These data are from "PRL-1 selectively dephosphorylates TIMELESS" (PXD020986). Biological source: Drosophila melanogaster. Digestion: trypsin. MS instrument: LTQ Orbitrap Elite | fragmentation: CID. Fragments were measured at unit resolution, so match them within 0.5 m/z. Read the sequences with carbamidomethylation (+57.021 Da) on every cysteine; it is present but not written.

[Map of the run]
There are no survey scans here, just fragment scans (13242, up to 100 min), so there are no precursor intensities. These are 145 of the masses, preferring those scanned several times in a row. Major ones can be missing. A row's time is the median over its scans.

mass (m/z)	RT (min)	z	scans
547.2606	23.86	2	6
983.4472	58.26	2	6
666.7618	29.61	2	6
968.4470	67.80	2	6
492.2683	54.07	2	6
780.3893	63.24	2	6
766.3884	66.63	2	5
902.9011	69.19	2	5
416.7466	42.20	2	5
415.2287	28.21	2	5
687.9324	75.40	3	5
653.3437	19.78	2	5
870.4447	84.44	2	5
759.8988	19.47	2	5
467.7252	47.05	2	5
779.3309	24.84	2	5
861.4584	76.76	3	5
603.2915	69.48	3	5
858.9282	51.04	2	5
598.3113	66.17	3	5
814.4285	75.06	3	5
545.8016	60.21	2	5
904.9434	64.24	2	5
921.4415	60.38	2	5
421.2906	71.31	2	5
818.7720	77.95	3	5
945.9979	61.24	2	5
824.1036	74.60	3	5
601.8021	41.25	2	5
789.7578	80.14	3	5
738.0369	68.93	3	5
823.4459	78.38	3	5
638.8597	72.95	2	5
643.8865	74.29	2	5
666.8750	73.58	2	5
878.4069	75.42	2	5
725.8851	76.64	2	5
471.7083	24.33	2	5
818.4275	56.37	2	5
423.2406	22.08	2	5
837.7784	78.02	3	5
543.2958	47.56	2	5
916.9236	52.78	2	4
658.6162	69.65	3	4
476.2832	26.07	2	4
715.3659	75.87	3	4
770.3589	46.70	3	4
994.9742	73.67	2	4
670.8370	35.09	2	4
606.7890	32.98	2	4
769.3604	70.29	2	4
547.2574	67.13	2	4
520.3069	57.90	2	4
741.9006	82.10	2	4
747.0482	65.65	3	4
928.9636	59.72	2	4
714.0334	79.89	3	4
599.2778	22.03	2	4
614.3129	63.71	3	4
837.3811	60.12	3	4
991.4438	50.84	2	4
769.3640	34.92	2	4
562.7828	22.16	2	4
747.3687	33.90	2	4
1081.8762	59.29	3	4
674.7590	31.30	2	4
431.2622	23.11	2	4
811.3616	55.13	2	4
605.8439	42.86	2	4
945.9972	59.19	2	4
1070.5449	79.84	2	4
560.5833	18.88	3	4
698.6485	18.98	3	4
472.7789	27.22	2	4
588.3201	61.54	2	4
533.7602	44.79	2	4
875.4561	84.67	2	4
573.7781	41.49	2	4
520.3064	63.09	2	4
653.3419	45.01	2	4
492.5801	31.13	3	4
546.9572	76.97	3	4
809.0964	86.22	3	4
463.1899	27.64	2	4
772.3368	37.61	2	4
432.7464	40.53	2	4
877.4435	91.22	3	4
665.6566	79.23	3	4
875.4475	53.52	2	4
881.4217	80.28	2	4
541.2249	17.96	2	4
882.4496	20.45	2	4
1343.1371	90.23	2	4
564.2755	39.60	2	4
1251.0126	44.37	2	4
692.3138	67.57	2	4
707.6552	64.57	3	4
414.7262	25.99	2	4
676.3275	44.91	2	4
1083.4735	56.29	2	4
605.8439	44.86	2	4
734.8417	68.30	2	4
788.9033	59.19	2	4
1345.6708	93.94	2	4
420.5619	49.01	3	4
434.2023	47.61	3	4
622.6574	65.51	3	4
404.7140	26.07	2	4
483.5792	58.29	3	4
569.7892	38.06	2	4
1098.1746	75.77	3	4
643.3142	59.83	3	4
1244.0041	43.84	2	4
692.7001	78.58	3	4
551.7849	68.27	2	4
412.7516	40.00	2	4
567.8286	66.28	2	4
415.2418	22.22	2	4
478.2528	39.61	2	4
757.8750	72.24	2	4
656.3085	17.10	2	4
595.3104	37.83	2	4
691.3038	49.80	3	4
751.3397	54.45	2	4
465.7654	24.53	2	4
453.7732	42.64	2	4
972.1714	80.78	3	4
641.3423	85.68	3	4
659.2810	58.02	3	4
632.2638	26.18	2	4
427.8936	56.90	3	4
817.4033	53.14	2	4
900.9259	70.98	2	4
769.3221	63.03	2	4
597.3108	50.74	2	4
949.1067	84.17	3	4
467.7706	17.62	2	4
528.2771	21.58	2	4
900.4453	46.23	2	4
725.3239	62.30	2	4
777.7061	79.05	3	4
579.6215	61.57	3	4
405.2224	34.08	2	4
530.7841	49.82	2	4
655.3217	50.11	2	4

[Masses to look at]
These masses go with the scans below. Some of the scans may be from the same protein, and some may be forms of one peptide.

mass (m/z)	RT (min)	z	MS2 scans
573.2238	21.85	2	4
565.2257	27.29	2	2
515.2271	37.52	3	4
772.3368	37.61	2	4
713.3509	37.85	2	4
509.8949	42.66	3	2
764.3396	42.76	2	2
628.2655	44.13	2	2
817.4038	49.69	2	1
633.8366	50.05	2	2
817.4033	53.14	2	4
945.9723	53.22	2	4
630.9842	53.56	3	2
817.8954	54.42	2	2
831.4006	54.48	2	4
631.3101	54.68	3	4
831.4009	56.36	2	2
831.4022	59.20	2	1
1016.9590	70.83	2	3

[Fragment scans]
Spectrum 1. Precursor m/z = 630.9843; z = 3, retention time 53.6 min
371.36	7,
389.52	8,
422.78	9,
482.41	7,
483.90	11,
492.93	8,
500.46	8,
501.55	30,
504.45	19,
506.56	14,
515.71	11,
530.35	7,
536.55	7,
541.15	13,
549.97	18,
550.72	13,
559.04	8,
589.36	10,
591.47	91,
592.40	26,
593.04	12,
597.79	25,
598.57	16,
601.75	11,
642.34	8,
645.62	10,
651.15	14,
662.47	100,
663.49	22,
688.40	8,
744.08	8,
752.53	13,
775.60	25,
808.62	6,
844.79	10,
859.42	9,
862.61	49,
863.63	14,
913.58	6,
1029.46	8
First choice: EKELNSDNVSLASDLTR (prob. 0.99)
Assignments:
y3-H2O	371.36
y3	389.52
b4-H2O	482.41
b4	500.46
y4	504.45
b9-H2O²⁺	506.56
b9²⁺	515.71
b10-H2O²⁺	549.97
b10²⁺	559.04
y5	591.47
y5+i	592.40
b12²⁺	651.15
y6	662.47
y6+i	663.49
y14-H2O²⁺	744.08
y7	775.60
y8	862.61
y8+i	863.63
b8-NH3	913.58

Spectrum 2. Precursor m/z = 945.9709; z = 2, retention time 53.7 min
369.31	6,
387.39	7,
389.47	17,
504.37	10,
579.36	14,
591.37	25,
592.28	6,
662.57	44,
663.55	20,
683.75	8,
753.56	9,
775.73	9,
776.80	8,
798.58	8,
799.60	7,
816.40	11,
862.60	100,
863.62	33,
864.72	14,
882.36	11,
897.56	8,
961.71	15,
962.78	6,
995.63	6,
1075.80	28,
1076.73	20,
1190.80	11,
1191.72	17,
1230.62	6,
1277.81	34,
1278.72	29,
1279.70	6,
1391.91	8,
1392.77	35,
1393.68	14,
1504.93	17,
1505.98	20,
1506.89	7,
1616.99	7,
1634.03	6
The same neutral mass as scan 1, in a different charge state and at about the same time. Recurring here: scan 1's y3, y4, y5, y6, y7 and y8.
First choice: EKELNSDNVSLASDLTR (prob. 0.99)
Assignments:
b3-H2O	369.31
b3	387.39
y3	389.47
y4	504.37
y5	591.37
y5+i	592.28
y6	662.57
y6+i	663.55
b6-H2O	683.75
y7	775.73
b7-H2O	798.58
b7	816.40
y8	862.60
y8+i	863.62
y9	961.71
y9+i	962.78
y10	1075.80
y10+i	1076.73
y11	1190.80
y12	1277.81
y12+i	1278.72
y13	1391.91
y14	1504.93
y15-NH3	1616.99
y15	1634.03

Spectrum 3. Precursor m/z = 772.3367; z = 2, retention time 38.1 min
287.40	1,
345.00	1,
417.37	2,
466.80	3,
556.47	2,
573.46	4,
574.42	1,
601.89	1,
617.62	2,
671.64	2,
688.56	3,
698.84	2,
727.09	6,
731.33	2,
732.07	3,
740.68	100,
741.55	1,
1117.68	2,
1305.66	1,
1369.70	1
First choice: M[Oxidation]YVSDEDDRLER (prob. 0.90)
Assignments:
y3	417.37
y7²⁺	466.80
y4-NH3	556.47
y4	573.46
y4+i	574.42
y5	688.56
b11	1369.70

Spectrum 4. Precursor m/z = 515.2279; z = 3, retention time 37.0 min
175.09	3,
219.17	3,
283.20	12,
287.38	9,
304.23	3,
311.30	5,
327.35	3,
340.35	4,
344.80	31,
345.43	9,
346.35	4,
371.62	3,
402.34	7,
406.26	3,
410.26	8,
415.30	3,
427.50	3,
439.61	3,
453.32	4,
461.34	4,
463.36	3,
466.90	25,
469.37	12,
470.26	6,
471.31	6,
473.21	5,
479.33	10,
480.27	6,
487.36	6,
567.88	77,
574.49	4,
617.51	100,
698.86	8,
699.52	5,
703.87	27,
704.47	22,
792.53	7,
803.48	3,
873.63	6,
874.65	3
First choice: M[Oxidation]YVSDEDDRLER (prob. 0.99)
Assignments:
y1	175.09
a2	283.20
y4²⁺	287.38
y2	304.23
b2	311.30
y5²⁺	344.80
y6²⁺	402.34
b3	410.26
y7²⁺	466.90
b4-H2O	479.33
y9²⁺	567.88
y10²⁺	617.51
y11²⁺	698.86
y6	803.48

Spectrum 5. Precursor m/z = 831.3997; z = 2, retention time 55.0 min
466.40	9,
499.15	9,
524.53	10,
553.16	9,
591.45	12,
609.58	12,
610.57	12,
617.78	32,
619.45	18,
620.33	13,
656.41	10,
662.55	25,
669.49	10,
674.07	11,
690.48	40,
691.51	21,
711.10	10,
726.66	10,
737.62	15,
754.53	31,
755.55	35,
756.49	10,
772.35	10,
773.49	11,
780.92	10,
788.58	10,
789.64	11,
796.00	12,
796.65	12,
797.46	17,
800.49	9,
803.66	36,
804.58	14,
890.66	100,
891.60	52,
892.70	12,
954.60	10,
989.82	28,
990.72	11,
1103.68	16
First choice: ELNSDNVSLAS[Formyl]DLTR (prob. 0.55) or ELNSDNVSLASDLT[Formyl]R (prob. 0.30) or something unlisted (prob. 0.15)
The fragments leave the site open.
Assignments for the leading candidate:
y5	619.45
b6-NH3	656.41
y6	690.48
y6+i	691.51
b7-H2O	754.53
b7	772.35
y7	803.66
y7+i	804.58
y8	890.66
y8+i	891.60
b9-H2O	954.60
y9	989.82
y9+i	990.72
y10	1103.68

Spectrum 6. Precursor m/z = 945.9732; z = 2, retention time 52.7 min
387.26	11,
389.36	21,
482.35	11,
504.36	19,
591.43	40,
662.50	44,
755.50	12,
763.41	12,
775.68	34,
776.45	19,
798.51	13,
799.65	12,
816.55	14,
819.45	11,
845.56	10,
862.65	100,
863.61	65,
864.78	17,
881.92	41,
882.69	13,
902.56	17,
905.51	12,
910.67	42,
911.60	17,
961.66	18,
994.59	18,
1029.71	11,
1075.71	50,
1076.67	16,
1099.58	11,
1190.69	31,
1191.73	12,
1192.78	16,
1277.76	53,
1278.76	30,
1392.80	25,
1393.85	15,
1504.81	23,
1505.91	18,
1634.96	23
The same neutral mass as scan 1, at another charge. Recurring here: that scan's y3, y4, y5, y6, y7 and y8.
First choice: EKELNSDNVSLASDLTR (prob. 0.99)
Assignments:
b3	387.26
y3	389.36
b4-H2O	482.35
y4	504.36
y5	591.43
y6	662.50
y7	775.68
b7-H2O	798.51
b7	816.55
y8-NH3	845.56
y8	862.65
y8+i	863.61
y16²⁺	881.92
a8	902.56
y9	961.66
b9	1029.71
y10	1075.71
y10+i	1076.67
b10-NH3	1099.58
y11	1190.69
y11+i	1191.73
y12	1277.76
y12+i	1278.76
y14	1504.81
y14+i	1505.91

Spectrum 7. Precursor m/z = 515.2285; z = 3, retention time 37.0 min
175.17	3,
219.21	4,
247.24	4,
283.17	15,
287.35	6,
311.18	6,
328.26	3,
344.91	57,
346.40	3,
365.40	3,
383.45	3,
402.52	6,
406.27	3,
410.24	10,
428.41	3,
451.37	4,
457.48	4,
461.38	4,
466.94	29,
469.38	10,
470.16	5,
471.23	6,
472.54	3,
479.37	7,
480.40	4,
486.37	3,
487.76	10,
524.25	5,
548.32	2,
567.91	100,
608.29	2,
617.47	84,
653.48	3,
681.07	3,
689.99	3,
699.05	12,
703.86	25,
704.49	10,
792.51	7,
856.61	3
Same precursor as scan 4 and at about the same time. Recurring here: scan 4's b2, b3, y1, y5²⁺, y7²⁺, y9²⁺, y10²⁺ and y11²⁺.
First choice: M[Oxidation]YVSDEDDRLER (prob. 0.99)
Assignments:
y1	175.17
a2	283.17
b2	311.18
y5²⁺	344.91
b3	410.24
y7²⁺	466.94
b8²⁺	486.37
y8²⁺	524.25
y9²⁺	567.91
y10²⁺	617.47
y11²⁺	699.05

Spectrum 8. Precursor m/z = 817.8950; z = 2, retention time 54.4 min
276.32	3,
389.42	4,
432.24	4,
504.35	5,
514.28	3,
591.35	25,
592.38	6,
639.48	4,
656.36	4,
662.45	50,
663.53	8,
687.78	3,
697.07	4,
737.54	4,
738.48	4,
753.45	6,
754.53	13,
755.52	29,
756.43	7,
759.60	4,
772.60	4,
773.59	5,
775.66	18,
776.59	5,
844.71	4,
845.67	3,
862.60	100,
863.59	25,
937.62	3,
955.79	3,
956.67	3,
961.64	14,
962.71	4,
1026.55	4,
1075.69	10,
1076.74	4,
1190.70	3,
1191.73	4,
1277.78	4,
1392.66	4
Relative to scan 2, the neutral mass is about 256.15 Da lighter. Recurring here: that scan's y5, y6, y7, y8, y9, y10, y11 and y12.
First choice: ELN[Deamidated]SDNVSLASDLTR (prob. 0.90) or ELNSDN[Deamidated]VSLASDLTR (prob. 0.05)
The fragments leave the site open.
Assignments for the leading candidate:
y2	276.32
y3	389.42
y4	504.35
y5	591.35
y5+i	592.38
y12²⁺	639.48
b6-H2O	656.36
y6	662.45
y6+i	663.53
y13²⁺	697.07
y14²⁺	753.45
b7-H2O	755.52
y7	775.66
y7+i	776.59
y8-H2O	844.71
y8	862.60
y8+i	863.59
b9-NH3	956.67
y9	961.64
y9+i	962.71
b10-H2O	1026.55
y10	1075.69
y10+i	1076.74
y11	1190.70
y12	1277.78
y13	1392.66

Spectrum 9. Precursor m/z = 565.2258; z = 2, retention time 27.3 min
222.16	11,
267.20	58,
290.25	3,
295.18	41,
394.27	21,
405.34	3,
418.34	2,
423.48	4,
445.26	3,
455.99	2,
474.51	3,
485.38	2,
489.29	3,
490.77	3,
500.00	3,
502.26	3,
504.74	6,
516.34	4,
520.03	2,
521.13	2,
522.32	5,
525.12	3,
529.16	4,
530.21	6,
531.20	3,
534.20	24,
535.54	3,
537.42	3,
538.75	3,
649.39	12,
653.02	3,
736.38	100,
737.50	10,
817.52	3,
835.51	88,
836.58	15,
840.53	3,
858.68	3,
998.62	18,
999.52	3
First choice: MYVSDEDDR (prob. 0.99)
Assignments:
a2	267.20
y2	290.25
b2	295.18
b3	394.27
y3	405.34
y7²⁺	418.34
y8²⁺	500.00
y4-H2O	516.34
y4	534.20
y5	649.39
y6	736.38
y6+i	737.50
y7-H2O	817.52
y7	835.51
y7+i	836.58
b7	840.53
y8	998.62
y8+i	999.52

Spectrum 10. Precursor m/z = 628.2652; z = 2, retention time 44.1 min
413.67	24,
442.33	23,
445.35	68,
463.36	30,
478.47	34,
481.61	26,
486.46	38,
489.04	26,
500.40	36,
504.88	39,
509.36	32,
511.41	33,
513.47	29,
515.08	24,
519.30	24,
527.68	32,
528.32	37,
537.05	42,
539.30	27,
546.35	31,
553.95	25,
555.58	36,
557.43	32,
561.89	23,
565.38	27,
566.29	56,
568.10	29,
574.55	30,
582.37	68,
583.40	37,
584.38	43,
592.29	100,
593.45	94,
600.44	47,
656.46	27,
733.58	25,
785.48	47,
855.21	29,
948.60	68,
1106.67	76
First choice: ANNLDQEYSAM (prob. 0.99)
Assignments:
b5	528.32
y5	600.44
b6	656.46
b7	785.48
b8	948.60
b10	1106.67

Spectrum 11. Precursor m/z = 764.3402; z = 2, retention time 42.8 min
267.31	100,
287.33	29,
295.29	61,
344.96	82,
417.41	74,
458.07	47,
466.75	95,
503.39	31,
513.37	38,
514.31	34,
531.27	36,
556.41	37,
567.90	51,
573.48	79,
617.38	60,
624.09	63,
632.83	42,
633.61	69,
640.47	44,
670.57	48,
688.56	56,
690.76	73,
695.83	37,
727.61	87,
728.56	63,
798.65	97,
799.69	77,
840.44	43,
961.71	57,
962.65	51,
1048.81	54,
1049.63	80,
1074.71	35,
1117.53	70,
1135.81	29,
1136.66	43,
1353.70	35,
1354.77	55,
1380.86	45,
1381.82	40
Relative to scan 3, the neutral mass is about 15.99 Da lighter. The peaks in common include that scan's y3, y4 and y5. Moved by the same mass: scan 3's b11 to 1353.70.
First choice: MYVSDEDDRLER (prob. 0.99)
Assignments:
a2	267.31
y2-NH3	287.33
b2	295.29
y3	417.41
y9²⁺	567.90
y4	573.48
y10²⁺	617.38
y5	688.56
b7	840.44
b11	1353.70

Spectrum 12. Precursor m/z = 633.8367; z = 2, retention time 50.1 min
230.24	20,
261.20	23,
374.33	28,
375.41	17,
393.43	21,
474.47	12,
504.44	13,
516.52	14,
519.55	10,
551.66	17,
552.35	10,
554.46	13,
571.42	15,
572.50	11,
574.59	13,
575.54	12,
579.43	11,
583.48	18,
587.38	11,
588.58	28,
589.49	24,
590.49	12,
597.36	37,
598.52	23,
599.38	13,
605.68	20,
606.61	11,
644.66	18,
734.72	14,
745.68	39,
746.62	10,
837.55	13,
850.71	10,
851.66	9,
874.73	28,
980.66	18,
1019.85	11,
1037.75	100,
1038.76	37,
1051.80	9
First choice: TKYETELNLR (prob. 0.80) or something unlisted (prob. 0.20)
Assignments:
b2	230.24
b3	393.43
b4-H2O	504.44
y8²⁺	519.55
y9²⁺	583.48
y5	644.66
y6	745.68
y6+i	746.62
y7	874.73
y8	1037.75
y8+i	1038.76

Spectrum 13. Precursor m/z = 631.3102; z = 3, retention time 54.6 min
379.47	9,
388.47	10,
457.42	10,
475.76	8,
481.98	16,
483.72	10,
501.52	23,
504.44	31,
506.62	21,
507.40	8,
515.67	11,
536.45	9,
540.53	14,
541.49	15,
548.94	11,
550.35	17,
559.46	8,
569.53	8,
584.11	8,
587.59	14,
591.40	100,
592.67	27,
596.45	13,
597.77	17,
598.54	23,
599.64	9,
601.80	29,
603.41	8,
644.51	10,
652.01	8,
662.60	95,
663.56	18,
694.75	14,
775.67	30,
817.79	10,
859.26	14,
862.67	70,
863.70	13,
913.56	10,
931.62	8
Compared with scan 6, this peptide measures about 0.98 Da heavier. Recurring here: scan 6's y4, y5, y6, y7 and y8.
First choice: EKELNSDN[Deamidated]VSLASDLTR (prob. 0.55) or EKELN[Deamidated]SDNVSLASDLTR (prob. 0.40)
The fragments leave the site open.
Assignments for the leading candidate:
y7²⁺	388.47
b8-H2O²⁺	457.42
y4	504.44
b10²⁺	559.46
y5	591.40
y11²⁺ or b5-H2O	596.45
y6-H2O	644.51
y6	662.60
y6+i	663.56
y7	775.67
y8	862.67
y8+i	863.70
b8-H2O	913.56
b8	931.62

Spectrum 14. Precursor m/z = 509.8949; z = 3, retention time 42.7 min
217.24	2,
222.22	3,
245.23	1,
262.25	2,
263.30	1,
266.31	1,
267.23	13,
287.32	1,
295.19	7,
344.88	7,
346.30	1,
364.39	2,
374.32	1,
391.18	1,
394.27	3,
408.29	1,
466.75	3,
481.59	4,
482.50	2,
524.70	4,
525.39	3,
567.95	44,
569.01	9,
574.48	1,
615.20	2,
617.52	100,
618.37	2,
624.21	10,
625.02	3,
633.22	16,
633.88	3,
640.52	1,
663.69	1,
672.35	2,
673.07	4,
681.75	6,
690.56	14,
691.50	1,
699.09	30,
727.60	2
Same neutral mass as scan 11, in a different charge state and at about the same time. The peaks in common include that scan's b2, y9²⁺ and y10²⁺.
First choice: MYVSDEDDRLER (prob. 0.99)
Assignments:
a2	267.23
b2	295.19
y5²⁺	344.88
b3	394.27
y7²⁺	466.75
y9²⁺	567.95
y10²⁺	617.52
y11²⁺	699.09

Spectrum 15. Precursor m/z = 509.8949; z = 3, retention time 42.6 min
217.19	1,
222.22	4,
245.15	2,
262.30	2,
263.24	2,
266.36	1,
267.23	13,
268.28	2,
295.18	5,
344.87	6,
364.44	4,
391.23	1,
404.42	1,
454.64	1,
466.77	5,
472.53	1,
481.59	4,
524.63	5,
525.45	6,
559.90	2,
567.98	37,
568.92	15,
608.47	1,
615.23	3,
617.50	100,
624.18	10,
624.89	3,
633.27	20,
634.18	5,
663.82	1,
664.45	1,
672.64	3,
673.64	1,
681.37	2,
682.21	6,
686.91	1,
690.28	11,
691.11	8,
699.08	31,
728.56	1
Same precursor as scan 14 and at about the same time. The peaks in common include scan 14's b2, y5²⁺, y7²⁺, y9²⁺, y10²⁺ and y11²⁺.
First choice: MYVSDEDDRLER (prob. 0.99)
Assignments:
a2	267.23
b2	295.18
y5²⁺	344.87
y7²⁺	466.77
y9²⁺	567.98
y10²⁺	617.50
y11-NH3²⁺ or y11-H2O²⁺	690.28
y11²⁺	699.08

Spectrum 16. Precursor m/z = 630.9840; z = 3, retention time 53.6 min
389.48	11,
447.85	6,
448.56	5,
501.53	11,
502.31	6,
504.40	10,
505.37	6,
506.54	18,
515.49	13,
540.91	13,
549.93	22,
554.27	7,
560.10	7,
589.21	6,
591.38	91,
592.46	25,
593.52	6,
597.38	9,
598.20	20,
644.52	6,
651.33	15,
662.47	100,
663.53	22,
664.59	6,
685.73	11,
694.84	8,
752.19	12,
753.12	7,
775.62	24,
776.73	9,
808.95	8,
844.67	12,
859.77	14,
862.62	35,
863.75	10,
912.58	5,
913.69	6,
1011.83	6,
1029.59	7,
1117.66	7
Same precursor as scan 1 and at about the same time. Shared peaks include scan 1's b9²⁺, y3, y4, y5, y6, y7 and y8.
First choice: EKELNSDNVSLASDLTR (prob. 0.90)
Assignments:
y3	389.48
y4	504.40
b9-H2O²⁺	506.54
b9²⁺	515.49
b10-H2O²⁺	549.93
y5	591.38
y5+i	592.46
b5-NH3	597.38
y6-H2O	644.52
y6	662.47
y6+i	663.53
b14²⁺	752.19
y7	775.62
y7+i	776.73
y8	862.62
y8+i	863.75
b8-H2O	912.58
b9	1029.59

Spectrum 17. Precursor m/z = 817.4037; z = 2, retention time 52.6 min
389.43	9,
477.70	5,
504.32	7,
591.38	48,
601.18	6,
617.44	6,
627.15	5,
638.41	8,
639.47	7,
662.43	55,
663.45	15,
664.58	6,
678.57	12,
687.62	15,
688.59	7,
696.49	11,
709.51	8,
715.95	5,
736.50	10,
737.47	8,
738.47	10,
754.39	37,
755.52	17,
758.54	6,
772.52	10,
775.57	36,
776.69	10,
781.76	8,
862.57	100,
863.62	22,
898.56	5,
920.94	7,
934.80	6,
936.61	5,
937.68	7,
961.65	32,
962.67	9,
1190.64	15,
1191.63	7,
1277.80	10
Relative to scan 8, this peptide measures about 0.98 Da lighter. Recurring here: that scan's y4, y5, y6, y7, y8, y9, y11 and y12.
First choice: ELNSDNVSLASDLTR (prob. 0.99)
Assignments:
y3	389.43
y4	504.32
y5	591.38
y6	662.43
y6+i	663.45
y13-H2O²⁺	687.62
y13²⁺	696.49
b7-H2O	754.39
b7-H2O+i	755.52
y7-NH3	758.54
b7	772.52
y7	775.57
y7+i	776.69
y8	862.57
y8+i	863.62
y9	961.65
y9+i	962.67
y11	1190.64
y11+i	1191.63
y12	1277.80

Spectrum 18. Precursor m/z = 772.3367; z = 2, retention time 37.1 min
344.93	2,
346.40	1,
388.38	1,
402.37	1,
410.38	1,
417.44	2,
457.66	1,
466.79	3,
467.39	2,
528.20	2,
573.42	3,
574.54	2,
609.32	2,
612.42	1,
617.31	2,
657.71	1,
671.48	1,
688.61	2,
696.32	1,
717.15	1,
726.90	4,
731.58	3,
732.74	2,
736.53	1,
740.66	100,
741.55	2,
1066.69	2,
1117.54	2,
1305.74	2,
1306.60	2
First choice: M[Oxidation]YVSDEDDRLER (prob. 0.90)
Assignments:
y7²⁺	466.79
y4	573.42
y9-NH3	1117.54

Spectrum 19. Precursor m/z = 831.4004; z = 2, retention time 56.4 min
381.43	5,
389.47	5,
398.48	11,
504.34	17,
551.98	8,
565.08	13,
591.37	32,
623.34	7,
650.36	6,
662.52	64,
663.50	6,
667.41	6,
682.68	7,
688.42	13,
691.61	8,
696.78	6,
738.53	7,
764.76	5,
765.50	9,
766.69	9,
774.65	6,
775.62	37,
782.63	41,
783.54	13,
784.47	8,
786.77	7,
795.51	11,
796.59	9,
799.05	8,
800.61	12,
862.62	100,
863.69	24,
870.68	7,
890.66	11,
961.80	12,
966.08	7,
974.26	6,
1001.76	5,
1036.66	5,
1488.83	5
Relative to scan 17, this peptide measures about 27.99 Da heavier. Shared peaks include that scan's y3, y4, y5, y6, y7, y8 and y9. Shifted by that mass: scan 17's b7 to 800.61.
First choice: ELNS[Formyl]DNVSLASDLTR (prob. 0.55) or [Formyl]-ELNSDNVSLASDLTR (prob. 0.25) or something unlisted (prob. 0.20)
The fragments leave the site open.
Assignments for the leading candidate:
y3	389.47
y4	504.34
y5	591.37
y6	662.52
y6+i	663.50
y7	775.62
b7-H2O	782.63
b7	800.61
y8	862.62
y8+i	863.69
b8-NH3	870.68
y9	961.80

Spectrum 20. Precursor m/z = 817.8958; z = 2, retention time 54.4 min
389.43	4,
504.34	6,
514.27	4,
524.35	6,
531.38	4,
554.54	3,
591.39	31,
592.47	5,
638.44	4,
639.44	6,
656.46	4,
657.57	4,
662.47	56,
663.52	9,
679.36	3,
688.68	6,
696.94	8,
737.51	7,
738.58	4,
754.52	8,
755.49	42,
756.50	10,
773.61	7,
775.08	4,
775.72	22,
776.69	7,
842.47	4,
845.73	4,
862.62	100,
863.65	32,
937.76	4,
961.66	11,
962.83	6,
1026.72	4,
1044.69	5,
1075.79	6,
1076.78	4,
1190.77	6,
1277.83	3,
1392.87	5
Same precursor as scan 8 and at about the same time. Recurring here: that scan's y8, y9, y10, y11, y12, y12²⁺, y13 and y13²⁺.
First choice: ELN[Deamidated]SDNVSLASDLTR (prob. 0.95)
Assignments:
y3	389.43
y4	504.34
y5	591.39
y5+i	592.47
y12²⁺	639.44
b6-H2O	656.46
y6	662.47
y6+i	663.52
y13²⁺	696.94
b7-H2O	755.49
b7	773.61
y7	775.72
y7+i	776.69
b8-H2O	842.47
y8-NH3	845.73
y8	862.62
y8+i	863.65
y9	961.66
y9+i	962.83
b10-H2O	1026.72
b10	1044.69
y10	1075.79
y10+i	1076.78
y11	1190.77
y12	1277.83
y13	1392.87

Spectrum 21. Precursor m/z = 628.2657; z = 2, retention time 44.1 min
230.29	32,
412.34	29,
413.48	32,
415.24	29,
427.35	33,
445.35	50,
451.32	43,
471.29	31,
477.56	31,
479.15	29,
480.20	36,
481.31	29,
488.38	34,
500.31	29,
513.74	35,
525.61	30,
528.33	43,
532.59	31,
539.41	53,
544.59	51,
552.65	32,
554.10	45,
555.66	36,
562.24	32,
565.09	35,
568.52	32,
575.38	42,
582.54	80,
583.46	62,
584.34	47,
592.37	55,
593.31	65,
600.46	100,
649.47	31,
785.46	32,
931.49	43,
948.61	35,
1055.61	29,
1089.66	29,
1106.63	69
The same precursor as scan 10 and at about the same time. Recurring here: that scan's b5, b7, b8, b10 and y5.
First choice: ANNLDQEYSAM (prob. 0.99)
Assignments:
b4	413.48
y4	471.29
a5	500.31
b5	528.33
y5	600.46
b7	785.46
b8	948.61
b10-NH3	1089.66
b10	1106.63

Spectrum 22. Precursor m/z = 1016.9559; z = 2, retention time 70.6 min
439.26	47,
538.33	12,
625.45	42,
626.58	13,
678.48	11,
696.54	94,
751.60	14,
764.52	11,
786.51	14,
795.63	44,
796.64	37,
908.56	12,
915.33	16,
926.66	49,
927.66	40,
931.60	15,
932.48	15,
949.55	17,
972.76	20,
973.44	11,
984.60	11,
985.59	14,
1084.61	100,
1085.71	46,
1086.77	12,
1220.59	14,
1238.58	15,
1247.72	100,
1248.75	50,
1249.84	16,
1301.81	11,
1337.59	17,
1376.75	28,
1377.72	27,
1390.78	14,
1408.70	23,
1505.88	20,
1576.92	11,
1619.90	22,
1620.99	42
First choice: ANNLDQ[Deamidated]EYSAMVASVYEK (prob. 0.45) or AN[Deamidated]NLDQEYSAMVASVYEK (prob. 0.30) or ANN[Deamidated]LDQEYSAMVASVYEK (prob. 0.20)
The fragments leave the site open.
Assignments for the leading candidate:
y3	439.26
y4	538.33
y5	625.45
y5+i	626.58
y6-H2O	678.48
y6	696.54
b7	786.51
y7	795.63
y8-H2O	908.56
y8	926.66
b8-H2O	931.60
b8	949.55
y17-H2O²⁺	972.76
y10	1084.61
y10+i	1085.71
b11-H2O	1220.59
b11	1238.58
y11	1247.72
y11+i	1248.75
b12	1337.59
y12	1376.75
y12+i	1377.72
b13-H2O	1390.78
b13	1408.70
y13	1505.88
b15-H2O	1576.92
y14	1620.99

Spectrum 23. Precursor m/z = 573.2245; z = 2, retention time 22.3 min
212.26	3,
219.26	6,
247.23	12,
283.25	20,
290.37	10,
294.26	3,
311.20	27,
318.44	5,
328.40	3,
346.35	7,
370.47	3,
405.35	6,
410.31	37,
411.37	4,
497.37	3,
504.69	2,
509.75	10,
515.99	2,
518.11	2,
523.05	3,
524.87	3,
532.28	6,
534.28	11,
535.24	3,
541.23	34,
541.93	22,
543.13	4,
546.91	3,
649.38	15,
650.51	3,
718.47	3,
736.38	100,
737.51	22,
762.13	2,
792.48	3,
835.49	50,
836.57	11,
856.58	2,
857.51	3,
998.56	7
Against scan 9, this peptide measures about 16.00 Da heavier. Shared peaks include that scan's y2, y3, y4, y5, y6, y7 and y8. Shifted by that mass: scan 9's b2 to 311.20, b3 to 410.31.
First choice: M[Oxidation]YVSDEDDR (prob. 0.99)
Assignments:
a2	283.25
y2	290.37
b2	311.20
y3	405.35
b3	410.31
b3+i	411.37
b4	497.37
y4	534.28
y4+i	535.24
y5	649.38
y5+i	650.51
y6-H2O	718.47
y6	736.38
y6+i	737.51
y7	835.49
y7+i	836.57
y8	998.56

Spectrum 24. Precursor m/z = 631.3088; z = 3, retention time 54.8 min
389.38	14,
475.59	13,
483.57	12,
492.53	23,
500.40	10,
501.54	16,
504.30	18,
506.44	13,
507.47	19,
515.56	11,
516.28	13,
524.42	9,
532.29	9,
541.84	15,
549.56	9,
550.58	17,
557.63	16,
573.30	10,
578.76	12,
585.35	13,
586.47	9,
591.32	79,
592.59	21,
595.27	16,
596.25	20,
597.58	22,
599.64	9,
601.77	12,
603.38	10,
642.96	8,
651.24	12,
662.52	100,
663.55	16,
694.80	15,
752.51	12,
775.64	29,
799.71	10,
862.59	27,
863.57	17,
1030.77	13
First choice: EKELNSDN[Deamidated]VSLASDLTR (prob. 0.50) or EKELN[Deamidated]SDNVSLASDLTR (prob. 0.45)
The fragments leave the site open.
Assignments for the leading candidate:
y3	389.38
b4	500.40
y4	504.30
y5	591.32
y6	662.52
y6+i	663.55
b13²⁺	694.80
b14²⁺	752.51
y7	775.64
y8	862.59
y8+i	863.57
b9	1030.77

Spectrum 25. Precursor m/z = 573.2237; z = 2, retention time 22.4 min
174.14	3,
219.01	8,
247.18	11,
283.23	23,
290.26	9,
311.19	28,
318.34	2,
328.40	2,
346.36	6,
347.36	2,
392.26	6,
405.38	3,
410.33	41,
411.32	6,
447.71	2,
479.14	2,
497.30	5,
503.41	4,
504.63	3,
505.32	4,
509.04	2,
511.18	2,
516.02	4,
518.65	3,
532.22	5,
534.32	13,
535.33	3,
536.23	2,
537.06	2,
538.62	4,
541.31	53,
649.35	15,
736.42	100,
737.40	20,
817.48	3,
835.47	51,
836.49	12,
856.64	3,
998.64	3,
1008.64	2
Same precursor as scan 23 and at about the same time. Recurring here: that scan's b4, y2, y3, y4, y5, y6, y7 and y8.
First choice: M[Oxidation]YVSDEDDR (prob. 0.99)
Assignments:
a2	283.23
y2	290.26
b2	311.19
b3-H2O	392.26
y3	405.38
b3	410.33
b3+i	411.32
b4	497.30
y4	534.32
y4+i	535.33
y5	649.35
y6	736.42
y6+i	737.40
y7-H2O	817.48
y7	835.47
y7+i	836.49
y8	998.64

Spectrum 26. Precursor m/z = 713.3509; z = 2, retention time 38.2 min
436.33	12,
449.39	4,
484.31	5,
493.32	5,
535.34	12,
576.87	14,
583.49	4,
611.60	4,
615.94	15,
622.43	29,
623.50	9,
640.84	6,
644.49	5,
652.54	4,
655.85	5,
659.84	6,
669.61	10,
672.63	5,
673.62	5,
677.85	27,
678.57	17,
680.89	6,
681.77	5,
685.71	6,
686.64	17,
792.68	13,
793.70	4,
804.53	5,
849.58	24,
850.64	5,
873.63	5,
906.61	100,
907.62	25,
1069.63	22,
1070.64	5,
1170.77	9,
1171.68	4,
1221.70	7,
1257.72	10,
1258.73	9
First choice: APSTYGGGLSVSSSR (prob. 0.99)
Assignments:
y4	436.33
y5 or y11²⁺	535.34
y12-H2O²⁺	576.87
y6	622.43
y6+i	623.50
y14²⁺	677.85
y8	792.68
y8+i	793.70
b9	804.53
y9	849.58
y9+i	850.64
b10-H2O	873.63
y10	906.61
y10+i	907.62
y11	1069.63
y11+i	1070.64
y12	1170.77
y12+i	1171.68
y13	1257.72
y13+i	1258.73

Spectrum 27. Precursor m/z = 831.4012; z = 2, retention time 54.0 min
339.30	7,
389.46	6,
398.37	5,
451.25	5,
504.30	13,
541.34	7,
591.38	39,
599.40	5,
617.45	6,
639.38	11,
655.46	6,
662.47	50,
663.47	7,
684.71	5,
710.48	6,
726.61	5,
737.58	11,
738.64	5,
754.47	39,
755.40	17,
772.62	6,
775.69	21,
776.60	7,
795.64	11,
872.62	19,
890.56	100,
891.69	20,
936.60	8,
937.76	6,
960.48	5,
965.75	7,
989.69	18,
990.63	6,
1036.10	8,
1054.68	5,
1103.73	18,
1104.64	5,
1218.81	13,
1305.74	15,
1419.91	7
Compared with scan 17, this peptide measures about 28.00 Da heavier. Recurring here: scan 17's b7, y3, y4, y5, y6 and y7. Moved by the same mass, divided by the ion's charge: that scan's y8 to 890.56, y9 to 989.69, y11 to 1218.81, y12 to 1305.74, y13²⁺ to 710.48.
First choice: ELNSDNVS[Formyl]LASDLTR (prob. 0.90)
Assignments:
b3-H2O	339.30
y3	389.46
y4	504.30
b5-H2O	541.34
y5	591.38
b6-H2O	655.46
y6	662.47
y6+i	663.47
y13²⁺	710.48
b7-H2O	754.47
b7-H2O+i	755.40
b7	772.62
y7	775.69
y7+i	776.60
y8-H2O	872.62
y8	890.56
y8+i	891.69
y9	989.69
y9+i	990.63
b10-NH3	1054.68
y10	1103.73
y10+i	1104.64
y11	1218.81
y12	1305.74
y13	1419.91

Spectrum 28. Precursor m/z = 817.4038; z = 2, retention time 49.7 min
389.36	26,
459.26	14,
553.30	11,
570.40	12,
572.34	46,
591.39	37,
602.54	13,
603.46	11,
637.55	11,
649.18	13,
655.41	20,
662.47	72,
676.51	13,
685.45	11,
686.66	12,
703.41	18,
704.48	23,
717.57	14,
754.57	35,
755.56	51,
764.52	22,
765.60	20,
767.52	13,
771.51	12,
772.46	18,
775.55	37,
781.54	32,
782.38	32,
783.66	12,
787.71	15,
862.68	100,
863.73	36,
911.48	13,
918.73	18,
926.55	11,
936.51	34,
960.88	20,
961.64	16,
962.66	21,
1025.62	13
Same precursor as scan 17, but 3 min earlier. The peaks in common include that scan's b7, y3, y5, y6, y7, y8 and y9.
First choice: ELNSDNVSLASDLTR (prob. 0.90)
Assignments:
y3	389.36
y5	591.39
b6-H2O	655.41
y6	662.47
b7	772.46
y7	775.55
y8	862.68
y8+i	863.73
y9	961.64
b10-H2O	1025.62

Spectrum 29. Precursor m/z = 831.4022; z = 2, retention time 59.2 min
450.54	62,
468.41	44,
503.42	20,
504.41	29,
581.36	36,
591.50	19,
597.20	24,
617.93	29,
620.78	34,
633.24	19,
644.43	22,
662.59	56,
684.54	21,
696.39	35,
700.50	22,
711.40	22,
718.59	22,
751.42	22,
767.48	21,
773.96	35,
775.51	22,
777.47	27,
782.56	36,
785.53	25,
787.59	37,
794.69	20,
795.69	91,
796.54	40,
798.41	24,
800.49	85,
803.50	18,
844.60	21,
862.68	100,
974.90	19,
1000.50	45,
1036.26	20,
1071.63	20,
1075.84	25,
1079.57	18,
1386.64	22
Same precursor as scan 27, but 5 min later. A modification may sit on another residue here, which would move the fragments between the two sites. Recurring here: that scan's y4, y5, y6 and y7.
First choice: [Formyl]-ELNSDNVSLASDLTR (prob. 0.80) or something unlisted (prob. 0.20)
Assignments:
y4	504.41
y5	591.50
y6-H2O	644.43
y6	662.59
b6-NH3	684.54
y13²⁺	696.39
y7	775.51
b7	800.49
y8-H2O	844.60
y8	862.68
b9	1000.50
b10	1071.63
y10	1075.84
b13	1386.64

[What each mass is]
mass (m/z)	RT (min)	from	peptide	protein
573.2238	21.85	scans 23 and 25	M[Oxidation]YVSDEDDR	tim
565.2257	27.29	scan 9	MYVSDEDDR	tim
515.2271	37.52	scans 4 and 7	M[Oxidation]YVSDEDDRLER	tim
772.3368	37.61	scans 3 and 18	M[Oxidation]YVSDEDDRLER	tim
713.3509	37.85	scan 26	APSTYGGGLSVSSSR	KRT14 of Homo sapiens (or a close relative), a contaminant
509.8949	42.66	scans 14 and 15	MYVSDEDDRLER	tim
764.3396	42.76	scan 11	MYVSDEDDRLER	tim
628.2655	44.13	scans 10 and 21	ANNLDQEYSAM	tim
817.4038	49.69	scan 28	ELNSDNVSLASDLTR	tim
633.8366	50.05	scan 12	TKYETELNLR (uncertain)	KRT14 of Homo sapiens (or a close relative), a contaminant, if the peptide is right
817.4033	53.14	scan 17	ELNSDNVSLASDLTR	tim
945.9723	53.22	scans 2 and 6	EKELNSDNVSLASDLTR	tim
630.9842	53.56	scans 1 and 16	EKELNSDNVSLASDLTR	tim
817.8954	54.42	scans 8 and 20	ELN[Deamidated]SDNVSLASDLTR	tim
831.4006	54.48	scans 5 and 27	ELNSDNVS[Formyl]LASDLTR	tim
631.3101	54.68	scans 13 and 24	EKELNSDN[Deamidated]VSLASDLTR (site uncertain)	tim
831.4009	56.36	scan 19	ELNS[Formyl]DNVSLASDLTR (uncertain)	tim, if the peptide is right
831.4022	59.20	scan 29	[Formyl]-ELNSDNVSLASDLTR (uncertain)	tim, if the peptide is right
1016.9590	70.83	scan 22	ANNLDQ[Deamidated]EYSAMVASVYEK (site uncertain)	tim

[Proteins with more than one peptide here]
- Scans 1, 2, 3, 4, 5, 6, 7, 8, 9, 10, 11, 13, 14, 15, 16, 17, 18, 20, 21, 22, 23, 24, 25, 27 and 28: 6 peptides of Protein timeless (tim, P49021). These scans cover residues 1343-1389 of its 1398 residues. Scans 19 and 29 may belong here too.